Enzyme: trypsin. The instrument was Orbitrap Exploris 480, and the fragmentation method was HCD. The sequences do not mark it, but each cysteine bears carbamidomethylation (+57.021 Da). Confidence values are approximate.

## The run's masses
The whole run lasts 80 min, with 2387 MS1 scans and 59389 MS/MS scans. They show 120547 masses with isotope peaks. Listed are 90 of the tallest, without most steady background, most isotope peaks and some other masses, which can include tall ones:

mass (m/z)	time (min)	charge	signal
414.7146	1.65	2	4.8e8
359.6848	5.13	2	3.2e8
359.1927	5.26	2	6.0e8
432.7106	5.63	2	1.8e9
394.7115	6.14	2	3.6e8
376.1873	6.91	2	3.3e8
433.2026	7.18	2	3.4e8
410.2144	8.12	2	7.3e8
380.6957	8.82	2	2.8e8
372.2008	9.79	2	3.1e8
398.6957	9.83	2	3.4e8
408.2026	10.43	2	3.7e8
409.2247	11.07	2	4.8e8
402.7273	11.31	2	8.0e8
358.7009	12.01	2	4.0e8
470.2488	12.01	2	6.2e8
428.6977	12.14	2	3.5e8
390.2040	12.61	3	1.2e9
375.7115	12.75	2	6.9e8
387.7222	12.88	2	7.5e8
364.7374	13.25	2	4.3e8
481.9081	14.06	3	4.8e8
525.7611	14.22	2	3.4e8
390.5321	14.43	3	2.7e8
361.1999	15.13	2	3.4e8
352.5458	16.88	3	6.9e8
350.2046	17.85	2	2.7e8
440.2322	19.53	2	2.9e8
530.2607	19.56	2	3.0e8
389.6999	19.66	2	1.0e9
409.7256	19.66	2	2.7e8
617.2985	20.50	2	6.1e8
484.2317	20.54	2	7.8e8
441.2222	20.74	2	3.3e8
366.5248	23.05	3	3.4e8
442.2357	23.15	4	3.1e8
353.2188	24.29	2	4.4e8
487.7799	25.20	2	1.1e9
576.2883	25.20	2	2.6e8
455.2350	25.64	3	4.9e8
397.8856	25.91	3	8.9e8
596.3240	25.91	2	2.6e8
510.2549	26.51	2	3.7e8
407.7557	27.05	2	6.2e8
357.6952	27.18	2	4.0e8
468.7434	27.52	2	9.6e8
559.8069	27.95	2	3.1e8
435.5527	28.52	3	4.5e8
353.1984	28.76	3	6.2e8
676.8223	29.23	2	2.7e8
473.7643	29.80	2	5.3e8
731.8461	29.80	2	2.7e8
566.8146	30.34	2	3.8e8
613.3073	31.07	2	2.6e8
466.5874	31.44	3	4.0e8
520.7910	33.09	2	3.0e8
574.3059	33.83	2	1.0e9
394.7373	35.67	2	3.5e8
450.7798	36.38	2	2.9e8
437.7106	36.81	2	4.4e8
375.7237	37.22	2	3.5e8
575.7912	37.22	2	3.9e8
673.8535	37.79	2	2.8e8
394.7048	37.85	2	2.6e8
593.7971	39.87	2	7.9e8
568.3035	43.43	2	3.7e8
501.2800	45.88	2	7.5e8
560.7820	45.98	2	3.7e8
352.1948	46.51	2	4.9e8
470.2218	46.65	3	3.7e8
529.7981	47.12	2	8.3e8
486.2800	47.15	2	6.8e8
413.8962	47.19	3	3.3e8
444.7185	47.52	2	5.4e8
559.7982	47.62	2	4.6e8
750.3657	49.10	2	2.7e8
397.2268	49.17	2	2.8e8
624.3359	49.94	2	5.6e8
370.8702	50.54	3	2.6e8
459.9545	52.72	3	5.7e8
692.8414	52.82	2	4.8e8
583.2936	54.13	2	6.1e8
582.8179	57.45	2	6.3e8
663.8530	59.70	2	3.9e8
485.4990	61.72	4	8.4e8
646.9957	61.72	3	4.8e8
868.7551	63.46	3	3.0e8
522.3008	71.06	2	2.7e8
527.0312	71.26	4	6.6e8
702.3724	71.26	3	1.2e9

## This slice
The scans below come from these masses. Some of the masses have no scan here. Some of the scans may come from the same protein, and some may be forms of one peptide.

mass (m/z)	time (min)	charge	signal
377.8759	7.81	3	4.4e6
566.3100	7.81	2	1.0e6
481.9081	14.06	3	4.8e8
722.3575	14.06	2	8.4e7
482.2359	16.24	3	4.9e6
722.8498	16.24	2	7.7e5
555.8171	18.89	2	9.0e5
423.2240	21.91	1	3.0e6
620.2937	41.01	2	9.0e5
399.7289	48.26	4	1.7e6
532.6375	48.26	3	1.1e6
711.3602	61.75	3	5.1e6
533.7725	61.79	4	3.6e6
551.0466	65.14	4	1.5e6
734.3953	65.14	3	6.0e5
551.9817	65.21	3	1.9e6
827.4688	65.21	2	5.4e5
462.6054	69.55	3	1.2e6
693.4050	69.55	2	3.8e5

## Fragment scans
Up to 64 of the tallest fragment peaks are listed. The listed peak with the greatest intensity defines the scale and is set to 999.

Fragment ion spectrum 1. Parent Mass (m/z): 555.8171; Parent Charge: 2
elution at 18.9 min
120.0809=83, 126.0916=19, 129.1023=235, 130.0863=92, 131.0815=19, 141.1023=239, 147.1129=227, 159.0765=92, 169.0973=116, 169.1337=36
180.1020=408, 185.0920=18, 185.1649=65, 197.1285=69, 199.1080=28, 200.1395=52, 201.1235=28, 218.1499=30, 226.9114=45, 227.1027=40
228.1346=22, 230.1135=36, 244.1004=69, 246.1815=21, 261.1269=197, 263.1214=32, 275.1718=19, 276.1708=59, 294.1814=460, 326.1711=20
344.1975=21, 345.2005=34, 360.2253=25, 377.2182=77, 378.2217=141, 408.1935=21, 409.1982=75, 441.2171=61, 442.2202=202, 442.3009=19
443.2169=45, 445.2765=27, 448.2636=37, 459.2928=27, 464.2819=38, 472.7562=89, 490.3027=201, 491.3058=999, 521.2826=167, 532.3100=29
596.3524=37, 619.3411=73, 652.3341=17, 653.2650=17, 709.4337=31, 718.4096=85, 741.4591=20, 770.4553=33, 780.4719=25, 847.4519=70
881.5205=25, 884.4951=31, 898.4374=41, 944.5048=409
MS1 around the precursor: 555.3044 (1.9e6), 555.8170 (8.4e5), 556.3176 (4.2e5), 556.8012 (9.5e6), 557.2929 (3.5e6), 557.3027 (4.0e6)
Annotated peaks: 129.1023 [y1-H2O] | 130.0863 [y1-NH3] | 131.0815 [a2] | 147.1129 [y1] | 159.0765 [b2] | 200.1395 [y2-H2O] | 201.1235 [y2-NH3] | 218.1499 [y2] | 230.1135 [b3] | 360.2253 [y4] | 459.2928 [y5] | 596.3524 [y6] | 709.4337 [y7] | 780.4719 [y8] | 881.5205 [y9]
Possible identities:
#1 TGATALHVAAAK - 90%

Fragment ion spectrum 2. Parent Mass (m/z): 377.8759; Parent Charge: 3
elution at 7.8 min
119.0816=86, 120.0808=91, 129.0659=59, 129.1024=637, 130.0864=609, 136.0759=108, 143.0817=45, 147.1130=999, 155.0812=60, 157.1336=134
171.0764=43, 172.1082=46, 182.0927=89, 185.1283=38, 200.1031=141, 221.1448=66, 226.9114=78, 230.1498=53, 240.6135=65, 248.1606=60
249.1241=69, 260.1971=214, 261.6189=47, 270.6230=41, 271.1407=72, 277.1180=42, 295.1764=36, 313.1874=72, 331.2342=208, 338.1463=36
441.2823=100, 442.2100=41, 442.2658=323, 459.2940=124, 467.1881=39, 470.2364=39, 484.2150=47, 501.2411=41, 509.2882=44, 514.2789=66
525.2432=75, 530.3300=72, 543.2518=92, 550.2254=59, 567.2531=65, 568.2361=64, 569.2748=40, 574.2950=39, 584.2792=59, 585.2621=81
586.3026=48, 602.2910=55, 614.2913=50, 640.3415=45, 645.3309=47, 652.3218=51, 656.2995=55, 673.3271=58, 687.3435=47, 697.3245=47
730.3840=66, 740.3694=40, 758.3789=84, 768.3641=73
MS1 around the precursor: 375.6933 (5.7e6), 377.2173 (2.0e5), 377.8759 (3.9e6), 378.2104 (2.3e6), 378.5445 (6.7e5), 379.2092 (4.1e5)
Annotated peaks: 129.1024 [y1-H2O] | 130.0864 [y1-NH3] | 147.1130 [y1] | 157.1336 [AI-CO internal] | 172.1082 [AQ-CO internal] | 185.1283 [AI internal] | 200.1031 [AQ internal] | 230.1498 [y4(2+)] | 260.1971 [y2] | 271.1407 [AQA internal] | 313.1874 [QAI internal] | 331.2342 [y3] | 441.2823 [y4-H2O] | 442.2658 [y4-NH3] | 459.2940 [y4] | 484.2150 [b4-NH3] | 501.2411 [b4] | 509.2882 [y9(2+)] | 530.3300 [y5] | 574.2950 [a5] | 584.2792 [b5-H2O] | 585.2621 [b5-NH3] | 602.2910 [b5] | 645.3309 [a6] | 656.2995 [b6-NH3] | 673.3271 [b6]
Possible identities:
#1 NTRETAQAIK - 99%

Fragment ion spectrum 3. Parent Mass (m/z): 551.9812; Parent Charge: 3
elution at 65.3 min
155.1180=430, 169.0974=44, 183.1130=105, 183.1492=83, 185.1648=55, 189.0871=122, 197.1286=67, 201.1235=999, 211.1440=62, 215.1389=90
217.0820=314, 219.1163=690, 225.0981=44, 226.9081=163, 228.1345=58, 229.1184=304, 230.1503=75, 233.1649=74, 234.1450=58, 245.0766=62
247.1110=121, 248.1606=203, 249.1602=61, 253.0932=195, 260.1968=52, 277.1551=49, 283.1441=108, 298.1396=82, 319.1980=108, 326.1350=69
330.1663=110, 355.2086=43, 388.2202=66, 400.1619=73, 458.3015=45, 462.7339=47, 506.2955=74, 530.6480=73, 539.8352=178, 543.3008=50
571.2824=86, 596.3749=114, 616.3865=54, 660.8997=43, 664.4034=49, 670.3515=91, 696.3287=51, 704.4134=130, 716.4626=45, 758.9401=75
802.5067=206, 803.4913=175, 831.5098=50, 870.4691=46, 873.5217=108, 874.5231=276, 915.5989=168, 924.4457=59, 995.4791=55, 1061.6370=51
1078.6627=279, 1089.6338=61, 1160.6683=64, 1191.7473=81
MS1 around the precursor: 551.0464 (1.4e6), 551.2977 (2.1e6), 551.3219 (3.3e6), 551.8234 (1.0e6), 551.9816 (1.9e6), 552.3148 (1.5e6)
Annotated peaks: 183.1130 [b2-CH4SO] | 219.1163 [a2] | 230.1503 [y2-H2O] | 247.1110 [b2] | 248.1606 [y2] | 319.1980 [y3] | 330.1663 [SEI internal] | 458.3015 [y8(2+)] | 530.6480 [precursor-CH4SO(3+)] | 539.8352 [y9(2+)] | 596.3749 [y10(2+)] | 660.8997 [y11(2+)] | 704.4134 [y12(2+)] | 915.5989 [y8] | 1061.6370 [y9-NH3] | 1078.6627 [y9] | 1191.7473 [y10]
Possible identities:
#1 M[+15.9949]VSEIYLTRLLATK - 99%

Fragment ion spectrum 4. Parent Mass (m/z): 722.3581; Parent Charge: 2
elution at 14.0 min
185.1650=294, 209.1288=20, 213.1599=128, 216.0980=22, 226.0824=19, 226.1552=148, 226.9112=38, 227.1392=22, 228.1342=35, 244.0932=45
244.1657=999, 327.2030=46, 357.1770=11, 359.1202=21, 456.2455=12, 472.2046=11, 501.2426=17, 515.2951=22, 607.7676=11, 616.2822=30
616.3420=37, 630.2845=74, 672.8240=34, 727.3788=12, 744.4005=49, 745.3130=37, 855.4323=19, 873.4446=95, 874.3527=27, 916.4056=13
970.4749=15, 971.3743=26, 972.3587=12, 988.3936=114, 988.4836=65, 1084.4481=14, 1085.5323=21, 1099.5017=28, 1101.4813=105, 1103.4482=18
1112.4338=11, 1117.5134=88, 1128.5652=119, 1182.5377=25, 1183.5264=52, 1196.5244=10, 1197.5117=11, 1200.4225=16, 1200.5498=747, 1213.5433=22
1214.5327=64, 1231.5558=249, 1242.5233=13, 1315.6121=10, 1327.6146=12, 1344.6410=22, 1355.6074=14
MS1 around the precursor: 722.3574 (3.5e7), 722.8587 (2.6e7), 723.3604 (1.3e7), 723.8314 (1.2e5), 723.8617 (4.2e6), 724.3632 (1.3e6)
Annotated peaks: 185.1650 [a2] | 213.1599 [b2] | 216.0980 [NE-CO internal] | 226.0824 [NE-H2O internal] | 226.1552 [y2-H2O] | 227.1392 [y2-NH3] | 228.1342 [LN internal] | 244.0932 [NE internal] | 244.1657 [y2] | 327.2030 [b3] | 357.1770 [LNE internal] | 359.1202 [NED internal] | 456.2455 [b4] | 472.2046 [LNED internal] | 501.2426 [QTRD internal] | 515.2951 [y4] | 607.7676 [y10-NH3(2+)] | 616.2822 [y10(2+)] | 616.3420 [y5] | 672.8240 [y11(2+)] | 727.3788 [y6-NH3] | 744.4005 [y6] | 855.4323 [y7-H2O] | 873.4446 [y7] | 1085.5323 [b9] | 1099.5017 [y9-H2O] | 1117.5134 [y9] | 1182.5377 [b10-H2O] | 1183.5264 [b10-NH3] | 1200.5498 [b10] | 1213.5433 [y10-H2O] | 1214.5327 [y10-NH3] | 1231.5558 [y10] | 1327.6146 [y11-NH3] | 1344.6410 [y11]
Possible identities:
#1 VLNEDEQTRDPK - 99%

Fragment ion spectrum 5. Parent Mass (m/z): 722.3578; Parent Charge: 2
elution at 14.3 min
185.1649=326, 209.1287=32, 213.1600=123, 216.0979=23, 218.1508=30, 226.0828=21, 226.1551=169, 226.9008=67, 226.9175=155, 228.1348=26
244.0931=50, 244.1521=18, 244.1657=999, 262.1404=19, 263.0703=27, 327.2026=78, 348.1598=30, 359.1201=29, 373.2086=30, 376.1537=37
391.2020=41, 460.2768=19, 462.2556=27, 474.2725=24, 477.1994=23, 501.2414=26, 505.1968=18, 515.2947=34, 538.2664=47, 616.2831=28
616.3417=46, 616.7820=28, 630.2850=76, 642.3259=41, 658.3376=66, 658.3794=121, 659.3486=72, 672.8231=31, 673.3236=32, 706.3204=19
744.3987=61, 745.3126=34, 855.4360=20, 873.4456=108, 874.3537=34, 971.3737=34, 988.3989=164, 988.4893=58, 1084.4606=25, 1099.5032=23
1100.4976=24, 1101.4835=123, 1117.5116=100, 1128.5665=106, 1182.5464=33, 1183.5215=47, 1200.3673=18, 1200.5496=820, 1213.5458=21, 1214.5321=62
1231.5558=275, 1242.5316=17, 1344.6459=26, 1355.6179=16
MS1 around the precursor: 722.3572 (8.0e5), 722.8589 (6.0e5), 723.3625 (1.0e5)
The same precursor as scan 4 and at about the same time. The peaks in common include scan 4's y5, y6, y7, y9, y10, y10(2+), y11 and y11(2+).
Annotated peaks: 185.1649 [a2] | 213.1600 [b2] | 216.0979 [NE-CO internal] | 226.0828 [NE-H2O internal] | 226.1551 [y2-H2O] | 228.1348 [LN internal] | 244.0931 [NE internal] | 244.1657 [y2] | 327.2026 [b3] | 359.1201 [NED internal] | 501.2414 [QTRD internal] | 515.2947 [y4] | 616.2831 [y10(2+)] | 616.3417 [y5] | 616.7820 [y10(2+) isotope] | 672.8231 [y11(2+)] | 673.3236 [y11(2+) isotope] | 744.3987 [y6] | 855.4360 [y7-H2O] | 873.4456 [y7] | 1099.5032 [y9-H2O] | 1100.4976 [y9-H2O isotope] | 1117.5116 [y9] | 1182.5464 [b10-H2O] | 1183.5215 [b10-NH3] | 1200.5496 [b10] | 1213.5458 [y10-H2O] | 1214.5321 [y10-NH3] | 1231.5558 [y10] | 1344.6459 [y11]
Possible identities:
#1 VLNEDEQTRDPK - 99%

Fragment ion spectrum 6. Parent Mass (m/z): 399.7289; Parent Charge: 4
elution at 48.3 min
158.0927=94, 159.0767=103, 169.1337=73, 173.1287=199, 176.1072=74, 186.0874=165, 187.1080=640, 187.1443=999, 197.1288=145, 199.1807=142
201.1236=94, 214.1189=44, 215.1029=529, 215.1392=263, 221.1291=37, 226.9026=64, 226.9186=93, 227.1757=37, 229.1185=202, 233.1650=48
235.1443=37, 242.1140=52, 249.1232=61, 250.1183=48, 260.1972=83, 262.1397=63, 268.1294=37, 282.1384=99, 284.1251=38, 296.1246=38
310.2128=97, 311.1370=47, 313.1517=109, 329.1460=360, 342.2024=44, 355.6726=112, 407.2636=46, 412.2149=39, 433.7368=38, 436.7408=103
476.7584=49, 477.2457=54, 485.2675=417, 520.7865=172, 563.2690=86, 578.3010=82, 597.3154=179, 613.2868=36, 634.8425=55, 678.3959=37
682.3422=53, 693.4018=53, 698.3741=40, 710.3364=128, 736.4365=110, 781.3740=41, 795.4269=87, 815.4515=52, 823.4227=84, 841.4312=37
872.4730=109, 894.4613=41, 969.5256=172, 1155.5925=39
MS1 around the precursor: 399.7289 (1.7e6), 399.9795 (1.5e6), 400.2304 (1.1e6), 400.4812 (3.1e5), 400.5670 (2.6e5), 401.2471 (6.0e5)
Annotated peaks: 187.1443 [a2] | 197.1288 [b2-H2O] | 215.1392 [b2] | 260.1972 [y2] | 284.1251 [DAP internal] | 310.2128 [b3-H2O] | 342.2024 [IID internal] | 407.2636 [y3] | 436.7408 [y7(2+)] | 476.7584 [y8-NH3(2+)] | 485.2675 [y8(2+)] | 520.7865 [y9(2+)] | 563.2690 [PGHRD internal] | 578.3010 [y10(2+)] | 634.8425 [y11(2+)] | 678.3959 [y5] | 710.3364 [PGHRDF internal] | 815.4515 [y6] | 872.4730 [y7] | 969.5256 [y8] | 1155.5925 [y10]
Possible identities:
#1 ITIIDAPGHRDFIK - 99%

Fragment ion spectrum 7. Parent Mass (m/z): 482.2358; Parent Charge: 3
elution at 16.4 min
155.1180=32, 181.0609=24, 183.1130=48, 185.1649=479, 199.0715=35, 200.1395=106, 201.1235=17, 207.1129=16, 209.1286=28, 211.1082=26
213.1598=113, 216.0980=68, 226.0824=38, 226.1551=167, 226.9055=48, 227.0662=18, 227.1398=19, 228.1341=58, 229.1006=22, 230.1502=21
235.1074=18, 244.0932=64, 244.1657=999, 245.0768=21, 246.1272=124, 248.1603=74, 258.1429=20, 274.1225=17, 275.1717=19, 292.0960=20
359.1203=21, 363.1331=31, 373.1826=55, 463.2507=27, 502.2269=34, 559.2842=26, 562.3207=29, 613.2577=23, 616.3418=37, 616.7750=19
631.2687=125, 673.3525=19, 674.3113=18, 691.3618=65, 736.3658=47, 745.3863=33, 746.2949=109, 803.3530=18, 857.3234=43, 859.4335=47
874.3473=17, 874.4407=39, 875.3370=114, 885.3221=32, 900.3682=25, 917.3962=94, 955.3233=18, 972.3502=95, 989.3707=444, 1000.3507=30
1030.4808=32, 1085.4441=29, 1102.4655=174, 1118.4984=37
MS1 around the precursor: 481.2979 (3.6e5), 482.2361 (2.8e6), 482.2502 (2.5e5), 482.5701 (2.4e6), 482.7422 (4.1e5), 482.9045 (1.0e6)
Compared with scan 4, this peptide measures about 0.98 Da heavier. The peaks in common include scan 4's b2, y2 and y5. Shifted by that mass, divided by the ion's charge: scan 4's y6 to 745.3863, y9 to 1118.4984, y10(2+) to 616.7750.
Annotated peaks: 185.1649 [a2] | 213.1598 [b2] | 226.1551 [y2-H2O] | 227.1398 [y2-NH3] | 244.1657 [y2] | 359.1203 [NED internal] | 373.1826 [TRD internal] | 502.2269 [Q[+0.9840]TRD internal] | 616.3418 [y5] | 616.7750 [y10(2+)] | 745.3863 [y6] | 1118.4984 [y9]
Possible identities:
#1 VLNEDEQ[+0.9840]TRDPK - 98%

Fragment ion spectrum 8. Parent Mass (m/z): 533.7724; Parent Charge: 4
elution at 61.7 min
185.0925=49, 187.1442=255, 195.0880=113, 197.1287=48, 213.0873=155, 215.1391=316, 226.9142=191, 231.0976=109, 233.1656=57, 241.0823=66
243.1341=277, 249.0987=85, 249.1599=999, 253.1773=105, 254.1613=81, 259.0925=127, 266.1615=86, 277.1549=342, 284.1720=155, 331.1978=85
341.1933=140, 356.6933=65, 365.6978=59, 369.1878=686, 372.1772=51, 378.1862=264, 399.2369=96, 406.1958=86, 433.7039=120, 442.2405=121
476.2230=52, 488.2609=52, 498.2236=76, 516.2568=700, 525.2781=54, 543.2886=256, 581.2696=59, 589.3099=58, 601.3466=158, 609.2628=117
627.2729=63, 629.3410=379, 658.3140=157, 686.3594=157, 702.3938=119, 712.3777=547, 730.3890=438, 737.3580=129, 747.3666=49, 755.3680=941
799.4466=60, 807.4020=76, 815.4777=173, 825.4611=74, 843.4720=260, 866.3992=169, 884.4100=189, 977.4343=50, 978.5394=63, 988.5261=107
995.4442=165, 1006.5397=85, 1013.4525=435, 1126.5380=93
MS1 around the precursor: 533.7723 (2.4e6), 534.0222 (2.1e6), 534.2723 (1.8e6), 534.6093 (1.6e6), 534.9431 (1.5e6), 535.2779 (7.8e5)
Annotated peaks: 185.0925 [PD-CO internal] | 187.1442 [LT-CO internal] | 195.0880 [GH internal] | 197.1287 [LT-H2O internal] | 213.0873 [PD internal] | 215.1391 [LT internal] | 231.0976 [EE-CO internal] | 241.0823 [EE-H2O internal] | 243.1341 [IE internal] | 249.1599 [LY-CO internal] | 254.1613 [b2] | 259.0925 [EE internal] | 266.1615 [y2-H2O] | 277.1549 [LY internal] | 284.1720 [y2] | 341.1933 [y3] | 356.6933 [b6-H2O(2+)] | 365.6978 [b6(2+)] | 369.1878 [b3] | 372.1772 [IEE internal] | 378.1862 [y7(2+)] | 406.1958 [YIE internal] | 433.7039 [y8-H2O(2+)] | 442.2405 [y4] | 488.2609 [a4] | 498.2236 [y9-H2O(2+)] | 516.2568 [b4] | 525.2781 [y5-H2O] | 543.2886 [y5] | 601.3466 [a5] | 609.2628 [PDTTGH internal] | 629.3410 [b5] | 658.3140 [y6] | 702.3938 [a6] | 712.3777 [b6-H2O] | 730.3890 [b6] | 737.3580 [y7-H2O] | 755.3680 [y7] | 815.4777 [a7] | 825.4611 [b7-H2O] | 843.4720 [b7] | 866.3992 [y8-H2O] | 884.4100 [y8] | 978.5394 [a8] | 988.5261 [b8-H2O] | 995.4442 [y9-H2O] | 1006.5397 [b8] | 1013.4525 [y9] | 1126.5380 [y10]
Possible identities:
#1 RPDFLTLYIEEPDTTGHK - 99%

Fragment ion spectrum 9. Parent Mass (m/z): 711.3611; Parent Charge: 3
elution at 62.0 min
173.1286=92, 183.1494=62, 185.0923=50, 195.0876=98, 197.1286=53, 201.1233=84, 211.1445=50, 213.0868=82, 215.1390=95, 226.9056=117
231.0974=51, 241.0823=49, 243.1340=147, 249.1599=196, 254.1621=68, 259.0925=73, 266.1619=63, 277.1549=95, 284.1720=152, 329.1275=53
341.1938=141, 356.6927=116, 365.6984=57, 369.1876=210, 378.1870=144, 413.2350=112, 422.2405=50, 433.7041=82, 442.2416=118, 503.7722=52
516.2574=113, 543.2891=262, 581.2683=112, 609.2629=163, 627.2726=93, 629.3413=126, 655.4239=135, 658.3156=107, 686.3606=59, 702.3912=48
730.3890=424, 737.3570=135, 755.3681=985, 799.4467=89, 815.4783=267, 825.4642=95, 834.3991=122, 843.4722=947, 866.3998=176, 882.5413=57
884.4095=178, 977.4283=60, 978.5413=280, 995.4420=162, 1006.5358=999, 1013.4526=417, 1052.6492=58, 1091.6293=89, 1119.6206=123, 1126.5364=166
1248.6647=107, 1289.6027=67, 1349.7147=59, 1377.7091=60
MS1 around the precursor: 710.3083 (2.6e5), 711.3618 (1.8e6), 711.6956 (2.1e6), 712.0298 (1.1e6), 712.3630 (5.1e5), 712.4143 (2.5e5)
Same neutral mass as scan 8, in a different charge state and at about the same time. Recurring here: that scan's y4, y5, y6, y7, y7(2+), y8, y9 and y10.
Annotated peaks: 185.0923 [PD-CO internal] | 195.0876 [GH internal] | 197.1286 [LT-H2O internal] | 213.0868 [PD internal] | 215.1390 [LT internal] | 231.0974 [EE-CO internal] | 241.0823 [EE-H2O internal] | 243.1340 [IE internal] | 249.1599 [LY-CO internal] | 254.1621 [b2] | 259.0925 [EE internal] | 266.1619 [y2-H2O] | 277.1549 [LY internal] | 284.1720 [y2] | 341.1938 [y3] | 356.6927 [b6-H2O(2+)] | 365.6984 [b6(2+)] | 369.1876 [b3] | 378.1870 [y7(2+)] | 413.2350 [b7-H2O(2+)] | 422.2405 [b7(2+)] | 433.7041 [y8-H2O(2+)] | 442.2416 [y4] | 503.7722 [b8(2+)] | 516.2574 [b4] | 543.2891 [y5] | 609.2629 [PDTTGH internal] | 629.3413 [b5] | 658.3156 [y6] | 702.3912 [a6] | 730.3890 [b6] | 737.3570 [y7-H2O] | 755.3681 [y7] | 815.4783 [a7] | 825.4642 [b7-H2O] | 843.4722 [b7] | 866.3998 [y8-H2O] | 884.4095 [y8] | 978.5413 [a8] | 995.4420 [y9-H2O] | 1006.5358 [b8] | 1013.4526 [y9] | 1091.6293 [a9] | 1119.6206 [b9] | 1126.5364 [y10] | 1248.6647 [b10] | 1289.6027 [y11] | 1349.7147 [a11] | 1377.7091 [b11]
Possible identities:
#1 RPDFLTLYIEEPDTTGHK - 99%

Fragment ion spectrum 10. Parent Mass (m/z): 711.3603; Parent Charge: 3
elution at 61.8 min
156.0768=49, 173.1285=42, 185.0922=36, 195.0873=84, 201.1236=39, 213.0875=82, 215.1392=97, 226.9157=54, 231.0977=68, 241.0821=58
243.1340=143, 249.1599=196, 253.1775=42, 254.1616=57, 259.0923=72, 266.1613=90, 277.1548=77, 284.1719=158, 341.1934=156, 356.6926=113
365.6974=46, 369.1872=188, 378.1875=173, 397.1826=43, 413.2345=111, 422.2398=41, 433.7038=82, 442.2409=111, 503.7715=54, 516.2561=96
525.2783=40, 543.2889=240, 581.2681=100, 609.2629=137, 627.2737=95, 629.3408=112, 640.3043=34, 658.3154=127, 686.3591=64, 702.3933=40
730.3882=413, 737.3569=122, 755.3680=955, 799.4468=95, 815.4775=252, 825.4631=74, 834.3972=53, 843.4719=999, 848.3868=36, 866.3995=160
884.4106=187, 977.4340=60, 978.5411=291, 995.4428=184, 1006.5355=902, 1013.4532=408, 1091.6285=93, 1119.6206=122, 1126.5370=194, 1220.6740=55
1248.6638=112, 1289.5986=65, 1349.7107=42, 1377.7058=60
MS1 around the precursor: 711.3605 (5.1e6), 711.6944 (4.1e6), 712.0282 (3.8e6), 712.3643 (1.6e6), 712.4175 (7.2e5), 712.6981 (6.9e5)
Same neutral mass as scan 8, at another charge and at about the same time. Shared peaks include scan 8's y4, y5, y6, y7, y7(2+), y8, y9 and y10.
Annotated peaks: 185.0922 [PD-CO internal] | 195.0873 [GH internal] | 213.0875 [PD internal] | 215.1392 [LT internal] | 231.0977 [EE-CO internal] | 241.0821 [EE-H2O internal] | 243.1340 [IE internal] | 249.1599 [LY-CO internal] | 254.1616 [b2] | 259.0923 [EE internal] | 266.1613 [y2-H2O] | 277.1548 [LY internal] | 284.1719 [y2] | 341.1934 [y3] | 356.6926 [b6-H2O(2+)] | 365.6974 [b6(2+)] | 369.1872 [b3] | 378.1875 [y7(2+)] | 397.1826 [TTGH internal] | 413.2345 [b7-H2O(2+)] | 422.2398 [b7(2+)] | 433.7038 [y8-H2O(2+)] | 442.2409 [y4] | 503.7715 [b8(2+)] | 516.2561 [b4] | 525.2783 [y5-H2O] | 543.2889 [y5] | 609.2629 [PDTTGH internal] | 629.3408 [b5] | 640.3043 [y6-H2O] | 658.3154 [y6] | 702.3933 [a6] | 730.3882 [b6] | 737.3569 [y7-H2O] | 755.3680 [y7] | 815.4775 [a7] | 825.4631 [b7-H2O] | 843.4719 [b7] | 866.3995 [y8-H2O] | 884.4106 [y8] | 978.5411 [a8] | 995.4428 [y9-H2O] | 1006.5355 [b8] | 1013.4532 [y9] | 1091.6285 [a9] | 1119.6206 [b9] | 1126.5370 [y10] | 1220.6740 [a10] | 1248.6638 [b10] | 1289.5986 [y11] | 1349.7107 [a11] | 1377.7058 [b11]
Possible identities:
#1 RPDFLTLYIEEPDTTGHK - 99%

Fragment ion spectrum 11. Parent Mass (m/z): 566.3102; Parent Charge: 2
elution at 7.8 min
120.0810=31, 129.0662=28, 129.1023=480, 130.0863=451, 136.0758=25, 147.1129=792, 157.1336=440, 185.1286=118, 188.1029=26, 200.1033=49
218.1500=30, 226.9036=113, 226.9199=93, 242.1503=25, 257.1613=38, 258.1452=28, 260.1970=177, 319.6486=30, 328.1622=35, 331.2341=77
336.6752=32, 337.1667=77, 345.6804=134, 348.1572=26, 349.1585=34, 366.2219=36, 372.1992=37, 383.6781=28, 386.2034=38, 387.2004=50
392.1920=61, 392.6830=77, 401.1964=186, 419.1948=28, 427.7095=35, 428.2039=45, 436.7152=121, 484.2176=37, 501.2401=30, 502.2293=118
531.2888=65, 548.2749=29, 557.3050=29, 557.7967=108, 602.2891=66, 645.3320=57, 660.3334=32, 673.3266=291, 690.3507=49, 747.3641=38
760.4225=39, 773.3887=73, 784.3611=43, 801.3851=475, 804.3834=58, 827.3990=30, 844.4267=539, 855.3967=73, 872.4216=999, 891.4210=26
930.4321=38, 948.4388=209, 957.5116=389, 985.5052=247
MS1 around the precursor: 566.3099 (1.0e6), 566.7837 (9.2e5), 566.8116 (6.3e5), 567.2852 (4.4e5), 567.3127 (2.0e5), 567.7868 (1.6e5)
Same neutral mass as scan 2, at another charge and at about the same time. Recurring here: that scan's b4, b5, b6, y1, y2 and y3.
Annotated peaks: 129.1023 [y1-H2O] | 130.0863 [y1-NH3] | 147.1129 [y1] | 157.1336 [AI-CO internal] | 185.1286 [AI internal] | 188.1029 [a2] | 200.1033 [AQ internal] | 260.1970 [y2] | 328.1622 [b6-H2O(2+)] | 331.2341 [y3] | 337.1667 [b6(2+)] | 372.1992 [b3] | 387.2004 [TRE internal] | 392.1920 [b7-H2O(2+)] | 392.6830 [b7-NH3(2+)] | 401.1964 [b7(2+)] | 427.7095 [b8-H2O(2+)] | 428.2039 [b8-NH3(2+)] | 436.7152 [b8(2+)] | 484.2176 [b4-NH3] | 501.2401 [b4] | 557.3050 [precursor-H2O(2+)] | 557.7967 [precursor-NH3(2+)] | 602.2891 [b5] | 645.3320 [a6] | 673.3266 [b6] | 760.4225 [y7] | 773.3887 [a7] | 784.3611 [b7-NH3] | 801.3851 [b7] | 844.4267 [a8] | 855.3967 [b8-NH3] | 872.4216 [b8] | 957.5116 [a9] | 985.5052 [b9]
Possible identities:
#1 NTRETAQAIK - 99%

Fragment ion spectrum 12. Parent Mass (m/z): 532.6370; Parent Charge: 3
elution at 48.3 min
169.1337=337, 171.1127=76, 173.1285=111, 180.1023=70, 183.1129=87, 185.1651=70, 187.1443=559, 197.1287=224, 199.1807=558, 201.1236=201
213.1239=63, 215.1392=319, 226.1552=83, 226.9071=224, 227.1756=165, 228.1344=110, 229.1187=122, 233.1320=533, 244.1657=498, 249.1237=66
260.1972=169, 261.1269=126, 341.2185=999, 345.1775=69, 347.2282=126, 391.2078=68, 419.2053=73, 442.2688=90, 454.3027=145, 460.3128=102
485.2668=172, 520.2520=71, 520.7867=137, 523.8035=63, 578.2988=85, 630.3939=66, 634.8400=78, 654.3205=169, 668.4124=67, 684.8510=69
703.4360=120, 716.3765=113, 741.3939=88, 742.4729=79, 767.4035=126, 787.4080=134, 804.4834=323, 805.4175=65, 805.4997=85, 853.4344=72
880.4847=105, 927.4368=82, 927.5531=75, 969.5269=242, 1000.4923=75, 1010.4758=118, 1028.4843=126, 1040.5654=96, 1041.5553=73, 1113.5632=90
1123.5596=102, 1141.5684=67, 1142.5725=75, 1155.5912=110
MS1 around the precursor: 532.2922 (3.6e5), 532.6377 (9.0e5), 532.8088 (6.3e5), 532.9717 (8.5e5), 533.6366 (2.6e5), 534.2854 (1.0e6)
Same neutral mass as scan 6, in a different charge state and at about the same time. The peaks in common include scan 6's b2, y2, y8, y8(2+), y9(2+), y10, y10(2+) and y11(2+).
Annotated peaks: 187.1443 [a2] | 197.1287 [b2-H2O] | 215.1392 [b2] | 260.1972 [y2] | 419.2053 [RDF internal] | 485.2668 [y8(2+)] | 520.7867 [y9(2+)] | 578.2988 [y10(2+)] | 634.8400 [y11(2+)] | 969.5269 [y8] | 1040.5654 [y9] | 1155.5912 [y10]
Possible identities:
#1 ITIIDAPGHRDFIK - 85%

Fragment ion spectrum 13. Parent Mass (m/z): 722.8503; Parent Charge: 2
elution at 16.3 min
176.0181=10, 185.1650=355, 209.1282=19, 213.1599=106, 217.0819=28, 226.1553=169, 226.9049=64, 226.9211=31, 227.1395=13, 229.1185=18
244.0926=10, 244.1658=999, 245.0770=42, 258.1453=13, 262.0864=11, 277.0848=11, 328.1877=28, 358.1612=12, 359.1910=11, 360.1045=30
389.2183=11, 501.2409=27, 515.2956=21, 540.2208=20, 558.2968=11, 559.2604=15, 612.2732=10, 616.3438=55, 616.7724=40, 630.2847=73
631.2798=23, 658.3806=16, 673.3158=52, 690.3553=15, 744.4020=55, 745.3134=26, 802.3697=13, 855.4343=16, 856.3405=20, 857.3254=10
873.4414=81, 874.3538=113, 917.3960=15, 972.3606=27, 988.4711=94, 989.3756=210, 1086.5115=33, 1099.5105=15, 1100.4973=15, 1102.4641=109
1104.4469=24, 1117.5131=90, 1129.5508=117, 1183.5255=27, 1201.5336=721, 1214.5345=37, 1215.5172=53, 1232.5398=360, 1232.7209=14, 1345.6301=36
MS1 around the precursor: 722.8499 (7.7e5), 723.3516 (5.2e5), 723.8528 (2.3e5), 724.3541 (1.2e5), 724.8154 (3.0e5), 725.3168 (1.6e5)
Same neutral mass as scan 7, in a different charge state and at about the same time. A modification may sit on another residue here, which would move the fragments between the two sites. The peaks in common include scan 7's b2, y2, y5 and y10(2+).
Annotated peaks: 185.1650 [a2] | 213.1599 [b2] | 217.0819 [N[+0.9840]E-CO internal] | 226.1553 [y2-H2O] | 227.1395 [y2-NH3] | 229.1185 [LN[+0.9840] internal] | 244.1658 [y2] | 245.0770 [N[+0.9840]E internal] | 328.1877 [b3] | 358.1612 [LN[+0.9840]E internal] | 359.1910 [y3] | 360.1045 [N[+0.9840]ED internal] | 501.2409 [QTRD internal] | 515.2956 [y4] | 559.2604 [y9(2+)] | 616.3438 [y5] | 616.7724 [y10(2+)] | 673.3158 [y11(2+)] | 744.4020 [y6] | 855.4343 [y7-H2O] | 873.4414 [y7] | 988.4711 [y8] | 1086.5115 [b9] | 1099.5105 [y9-H2O] | 1100.4973 [y9-NH3] | 1117.5131 [y9] | 1183.5255 [b10-H2O] | 1201.5336 [b10] | 1214.5345 [y10-H2O] | 1215.5172 [y10-NH3] | 1232.5398 [y10] | 1345.6301 [y11]
Possible identities:
#1 VLN[+0.9840]EDEQTRDPK - 99%

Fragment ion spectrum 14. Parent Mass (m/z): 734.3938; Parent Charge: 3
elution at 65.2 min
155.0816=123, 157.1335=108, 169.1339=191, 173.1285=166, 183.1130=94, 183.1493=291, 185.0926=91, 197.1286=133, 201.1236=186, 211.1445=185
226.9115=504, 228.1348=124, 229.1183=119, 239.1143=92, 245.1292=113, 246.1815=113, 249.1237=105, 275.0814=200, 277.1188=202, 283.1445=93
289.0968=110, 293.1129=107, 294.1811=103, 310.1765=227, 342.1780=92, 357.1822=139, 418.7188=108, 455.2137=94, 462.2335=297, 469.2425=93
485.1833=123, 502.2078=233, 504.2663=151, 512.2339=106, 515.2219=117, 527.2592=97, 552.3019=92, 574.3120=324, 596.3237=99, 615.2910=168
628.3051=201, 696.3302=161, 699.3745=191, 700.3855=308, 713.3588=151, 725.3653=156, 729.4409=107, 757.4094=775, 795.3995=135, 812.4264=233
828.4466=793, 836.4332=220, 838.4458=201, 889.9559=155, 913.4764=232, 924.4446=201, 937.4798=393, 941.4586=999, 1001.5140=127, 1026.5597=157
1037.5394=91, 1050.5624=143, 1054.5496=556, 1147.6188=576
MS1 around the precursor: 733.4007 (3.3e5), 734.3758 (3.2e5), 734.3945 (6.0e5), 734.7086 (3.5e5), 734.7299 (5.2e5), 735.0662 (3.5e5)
Annotated peaks: 183.1493 [LP-CO internal] | 201.1236 [EV-CO internal] | 211.1445 [LP internal] | 229.1183 [EV internal] | 239.1143 [TH internal] | 249.1237 [FE-CO internal] | 277.1188 [FE internal] | 310.1765 [y2] | 357.1822 [b3] | 418.7188 [y6(2+)] | 462.2335 [b8-H2O(2+)] | 469.2425 [y7(2+)] | 515.2219 [THFE internal] | 527.2592 [HFEL internal] | 552.3019 [y4] | 574.3120 [y9(2+)] | 596.3237 [PLTHF internal] | 696.3302 [b6-NH3] | 699.3745 [y5] | 713.3588 [b6] | 725.3653 [PLTHFE internal] | 795.3995 [b7-NH3] | 812.4264 [b7] | 836.4332 [y6] | 889.9559 [b15(2+)] | 913.4764 [a8] | 924.4446 [b8-NH3] | 937.4798 [y7] | 941.4586 [b8] | 1026.5597 [a9] | 1037.5394 [b9-NH3] | 1050.5624 [y8] | 1054.5496 [b9] | 1147.6188 [y9]
Possible identities:
#1 QEVREAVELPLTHFELYK - 99%

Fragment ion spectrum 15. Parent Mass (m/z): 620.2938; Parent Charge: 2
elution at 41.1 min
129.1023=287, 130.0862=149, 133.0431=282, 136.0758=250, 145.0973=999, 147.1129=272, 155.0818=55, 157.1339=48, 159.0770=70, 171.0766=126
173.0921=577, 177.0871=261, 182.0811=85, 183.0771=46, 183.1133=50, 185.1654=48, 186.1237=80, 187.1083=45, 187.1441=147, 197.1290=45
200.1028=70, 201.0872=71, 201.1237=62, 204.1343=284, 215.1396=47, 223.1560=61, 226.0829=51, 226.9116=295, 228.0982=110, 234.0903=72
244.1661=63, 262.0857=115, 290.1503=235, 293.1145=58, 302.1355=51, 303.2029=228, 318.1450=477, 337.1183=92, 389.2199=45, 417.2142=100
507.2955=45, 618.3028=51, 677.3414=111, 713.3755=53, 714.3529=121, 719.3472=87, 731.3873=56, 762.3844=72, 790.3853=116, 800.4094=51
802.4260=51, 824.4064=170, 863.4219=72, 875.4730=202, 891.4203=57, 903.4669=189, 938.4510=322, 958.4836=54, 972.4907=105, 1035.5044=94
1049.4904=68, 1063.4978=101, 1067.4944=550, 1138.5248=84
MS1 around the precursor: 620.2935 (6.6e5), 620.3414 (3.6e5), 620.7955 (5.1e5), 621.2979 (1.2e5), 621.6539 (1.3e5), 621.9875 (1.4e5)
Annotated peaks: 133.0431 [imm. C(cam)] | 145.0973 [a2] | 155.0818 [b2-H2O] | 159.0770 [y2-H2O] | 173.0921 [b2] | 177.0871 [y2] | 183.0771 [AE-H2O internal] | 201.0872 [AE internal] | 234.0903 [CT-CO internal] | 262.0857 [CT internal] | 302.1355 [b3] | 337.1183 [y3] | 677.3414 [y6] | 719.3472 [b6] | 762.3844 [a7] | 790.3853 [b7] | 824.4064 [y7] | 875.4730 [a8] | 903.4669 [b8] | 938.4510 [y8] | 1035.5044 [a9] | 1049.4904 [y9-H2O] | 1063.4978 [b9] | 1067.4944 [y9] | 1138.5248 [y10]
Possible identities:
#1 TAENFRALCTG - 99%

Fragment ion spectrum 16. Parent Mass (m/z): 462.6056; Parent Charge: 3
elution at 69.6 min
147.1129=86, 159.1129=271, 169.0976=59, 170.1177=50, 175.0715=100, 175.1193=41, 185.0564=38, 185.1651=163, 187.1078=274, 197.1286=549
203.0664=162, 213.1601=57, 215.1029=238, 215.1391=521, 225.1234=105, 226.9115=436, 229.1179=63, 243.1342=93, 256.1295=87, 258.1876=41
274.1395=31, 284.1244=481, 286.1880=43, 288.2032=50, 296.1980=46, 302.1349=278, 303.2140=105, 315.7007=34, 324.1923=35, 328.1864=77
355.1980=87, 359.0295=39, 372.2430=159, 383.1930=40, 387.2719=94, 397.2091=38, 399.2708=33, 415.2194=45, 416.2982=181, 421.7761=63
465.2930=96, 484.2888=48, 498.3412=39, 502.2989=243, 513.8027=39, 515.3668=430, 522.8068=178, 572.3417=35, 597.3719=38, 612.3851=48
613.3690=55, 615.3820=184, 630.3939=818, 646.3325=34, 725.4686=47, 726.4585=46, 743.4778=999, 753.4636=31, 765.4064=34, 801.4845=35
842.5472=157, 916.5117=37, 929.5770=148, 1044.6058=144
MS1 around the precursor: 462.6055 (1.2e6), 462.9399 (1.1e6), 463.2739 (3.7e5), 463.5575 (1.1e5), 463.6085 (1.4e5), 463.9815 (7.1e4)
Annotated peaks: 147.1129 [y1] | 159.1129 [SV-CO internal] | 169.0976 [SV-H2O internal] | 175.0715 [DS-CO internal] | 185.0564 [DS-H2O internal] | 185.1651 [LV-CO internal] | 187.1078 [SV internal] | 203.0664 [DS internal] | 213.1601 [LV internal] | 215.1029 [VD internal] | 215.1391 [a2] | 225.1234 [b2-H2O] | 229.1179 [LD internal] | 243.1342 [b2] | 258.1876 [y4(2+)] | 284.1244 [VDS-H2O internal] | 286.1880 [y2-NH3] | 302.1349 [VDS internal] | 303.2140 [y2] | 315.7007 [y5(2+)] | 324.1923 [b3-H2O] | 328.1864 [LVD internal] | 372.2430 [y6(2+)] | 415.2194 [LVDS internal] | 421.7761 [y7(2+)] | 465.2930 [y8(2+)] | 484.2888 [DIVR internal] | 498.3412 [y4-NH3] | 513.8027 [y9-H2O(2+)] | 515.3668 [y4] | 522.8068 [y9(2+)] | 572.3417 [y10(2+)] | 612.3851 [y5-H2O] | 613.3690 [y5-NH3] | 630.3939 [y5] | 725.4686 [y6-H2O] | 726.4585 [y6-NH3] | 743.4778 [y6] | 842.5472 [y7] | 929.5770 [y8] | 1044.6058 [y9]
Possible identities:
#1 ELVDSVLDIVRK - 95%

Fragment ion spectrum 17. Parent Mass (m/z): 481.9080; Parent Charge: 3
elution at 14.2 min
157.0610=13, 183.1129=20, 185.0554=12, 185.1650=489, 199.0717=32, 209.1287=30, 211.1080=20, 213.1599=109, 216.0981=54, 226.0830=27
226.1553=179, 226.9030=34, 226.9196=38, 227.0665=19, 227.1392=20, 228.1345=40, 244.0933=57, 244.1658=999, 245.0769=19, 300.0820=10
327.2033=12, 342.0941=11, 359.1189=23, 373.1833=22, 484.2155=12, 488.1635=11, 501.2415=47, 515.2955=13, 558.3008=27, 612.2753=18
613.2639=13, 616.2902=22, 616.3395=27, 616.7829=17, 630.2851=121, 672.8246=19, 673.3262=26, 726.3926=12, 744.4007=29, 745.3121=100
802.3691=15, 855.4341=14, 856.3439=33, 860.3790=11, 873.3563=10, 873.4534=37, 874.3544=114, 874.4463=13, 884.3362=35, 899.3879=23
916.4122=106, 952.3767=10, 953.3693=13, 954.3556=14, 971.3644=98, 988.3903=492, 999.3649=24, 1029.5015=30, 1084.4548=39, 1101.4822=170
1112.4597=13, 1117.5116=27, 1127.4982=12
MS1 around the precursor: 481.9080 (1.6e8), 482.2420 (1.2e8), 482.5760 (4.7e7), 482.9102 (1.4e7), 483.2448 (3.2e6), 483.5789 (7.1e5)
The same neutral mass as scan 4, at another charge and at about the same time. Recurring here: scan 4's b2, b3, y2, y4, y5, y6, y9 and y11(2+).
Annotated peaks: 185.1650 [a2] | 213.1599 [b2] | 216.0981 [NE-CO internal] | 226.0830 [NE-H2O internal] | 226.1553 [y2-H2O] | 227.0665 [ED-H2O internal] | 227.1392 [y2-NH3] | 228.1345 [LN internal] | 244.0933 [NE internal] | 244.1658 [y2] | 245.0769 [ED internal] | 327.2033 [b3] | 359.1189 [NED internal] | 373.1833 [TRD internal] | 488.1635 [NEDE internal] | 501.2415 [QTRD internal] | 515.2955 [y4] | 616.3395 [y5] | 672.8246 [y11(2+)] | 673.3262 [y11(2+) isotope] | 726.3926 [y6-H2O] | 744.4007 [y6] | 855.4341 [y7-H2O] | 1117.5116 [y9]
Possible identities:
#1 VLNEDEQTRDPK - 99%

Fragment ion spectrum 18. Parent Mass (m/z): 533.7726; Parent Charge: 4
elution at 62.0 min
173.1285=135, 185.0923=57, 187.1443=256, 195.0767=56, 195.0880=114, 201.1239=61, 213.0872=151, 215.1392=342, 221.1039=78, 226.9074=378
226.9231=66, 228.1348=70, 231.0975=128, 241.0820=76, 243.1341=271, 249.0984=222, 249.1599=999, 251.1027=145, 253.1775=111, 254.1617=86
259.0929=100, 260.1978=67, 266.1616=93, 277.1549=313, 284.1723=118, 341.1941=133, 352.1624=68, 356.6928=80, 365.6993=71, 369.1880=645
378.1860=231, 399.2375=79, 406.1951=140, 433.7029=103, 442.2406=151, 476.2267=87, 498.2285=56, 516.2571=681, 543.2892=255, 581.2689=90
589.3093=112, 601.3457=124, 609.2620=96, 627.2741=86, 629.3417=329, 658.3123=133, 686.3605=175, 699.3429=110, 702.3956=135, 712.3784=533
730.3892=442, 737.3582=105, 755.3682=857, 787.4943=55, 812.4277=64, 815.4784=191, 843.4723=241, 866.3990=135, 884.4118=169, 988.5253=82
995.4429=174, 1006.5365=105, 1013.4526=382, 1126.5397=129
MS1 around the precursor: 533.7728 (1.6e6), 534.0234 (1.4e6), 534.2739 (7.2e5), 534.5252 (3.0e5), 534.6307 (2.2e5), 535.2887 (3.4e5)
The same neutral mass as scan 9, at another charge and at about the same time. Shared peaks include scan 9's y4, y5, y6, y7, y7(2+), y8, y9 and y10.
Annotated peaks: 185.0923 [PD-CO internal] | 187.1443 [LT-CO internal] | 195.0880 [GH internal] | 213.0872 [PD internal] | 215.1392 [LT internal] | 231.0975 [EE-CO internal] | 241.0820 [EE-H2O internal] | 243.1341 [IE internal] | 249.1599 [LY-CO internal] | 254.1617 [b2] | 259.0929 [EE internal] | 266.1616 [y2-H2O] | 277.1549 [LY internal] | 284.1723 [y2] | 341.1941 [y3] | 352.1624 [b3-NH3] | 356.6928 [b6-H2O(2+)] | 365.6993 [b6(2+)] | 369.1880 [b3] | 378.1860 [y7(2+)] | 406.1951 [YIE internal] | 433.7029 [y8-H2O(2+)] | 442.2406 [y4] | 498.2285 [y9-H2O(2+)] | 516.2571 [b4] | 543.2892 [y5] | 601.3457 [a5] | 609.2620 [PDTTGH internal] | 629.3417 [b5] | 658.3123 [y6] | 702.3956 [a6] | 712.3784 [b6-H2O] | 730.3892 [b6] | 737.3582 [y7-H2O] | 755.3682 [y7] | 815.4784 [a7] | 843.4723 [b7] | 866.3990 [y8-H2O] | 884.4118 [y8] | 988.5253 [b8-H2O] | 995.4429 [y9-H2O] | 1006.5365 [b8] | 1013.4526 [y9] | 1126.5397 [y10]
Possible identities:
#1 RPDFLTLYIEEPDTTGHK - 99%

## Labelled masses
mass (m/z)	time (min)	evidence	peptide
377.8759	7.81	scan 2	NTRETAQAIK
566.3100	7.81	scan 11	NTRETAQAIK
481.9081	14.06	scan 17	VLNEDEQTRDPK
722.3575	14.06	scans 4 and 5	VLNEDEQTRDPK
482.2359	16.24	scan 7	VLNEDEQ[+0.9840]TRDPK
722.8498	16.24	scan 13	VLN[+0.9840]EDEQTRDPK
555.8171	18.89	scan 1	TGATALHVAAAK
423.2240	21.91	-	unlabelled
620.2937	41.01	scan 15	TAENFRALCTG
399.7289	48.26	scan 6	ITIIDAPGHRDFIK
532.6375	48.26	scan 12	ITIIDAPGHRDFIK
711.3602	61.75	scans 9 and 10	RPDFLTLYIEEPDTTGHK
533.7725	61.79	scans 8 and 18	RPDFLTLYIEEPDTTGHK
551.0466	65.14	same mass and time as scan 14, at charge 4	QEVREAVELPLTHFELYK
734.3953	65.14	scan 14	QEVREAVELPLTHFELYK
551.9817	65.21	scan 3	M[+15.9949]VSEIYLTRLLATK
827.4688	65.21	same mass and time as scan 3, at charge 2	M[+15.9949]VSEIYLTRLLATK
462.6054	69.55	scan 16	ELVDSVLDIVRK
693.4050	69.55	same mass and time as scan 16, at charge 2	ELVDSVLDIVRK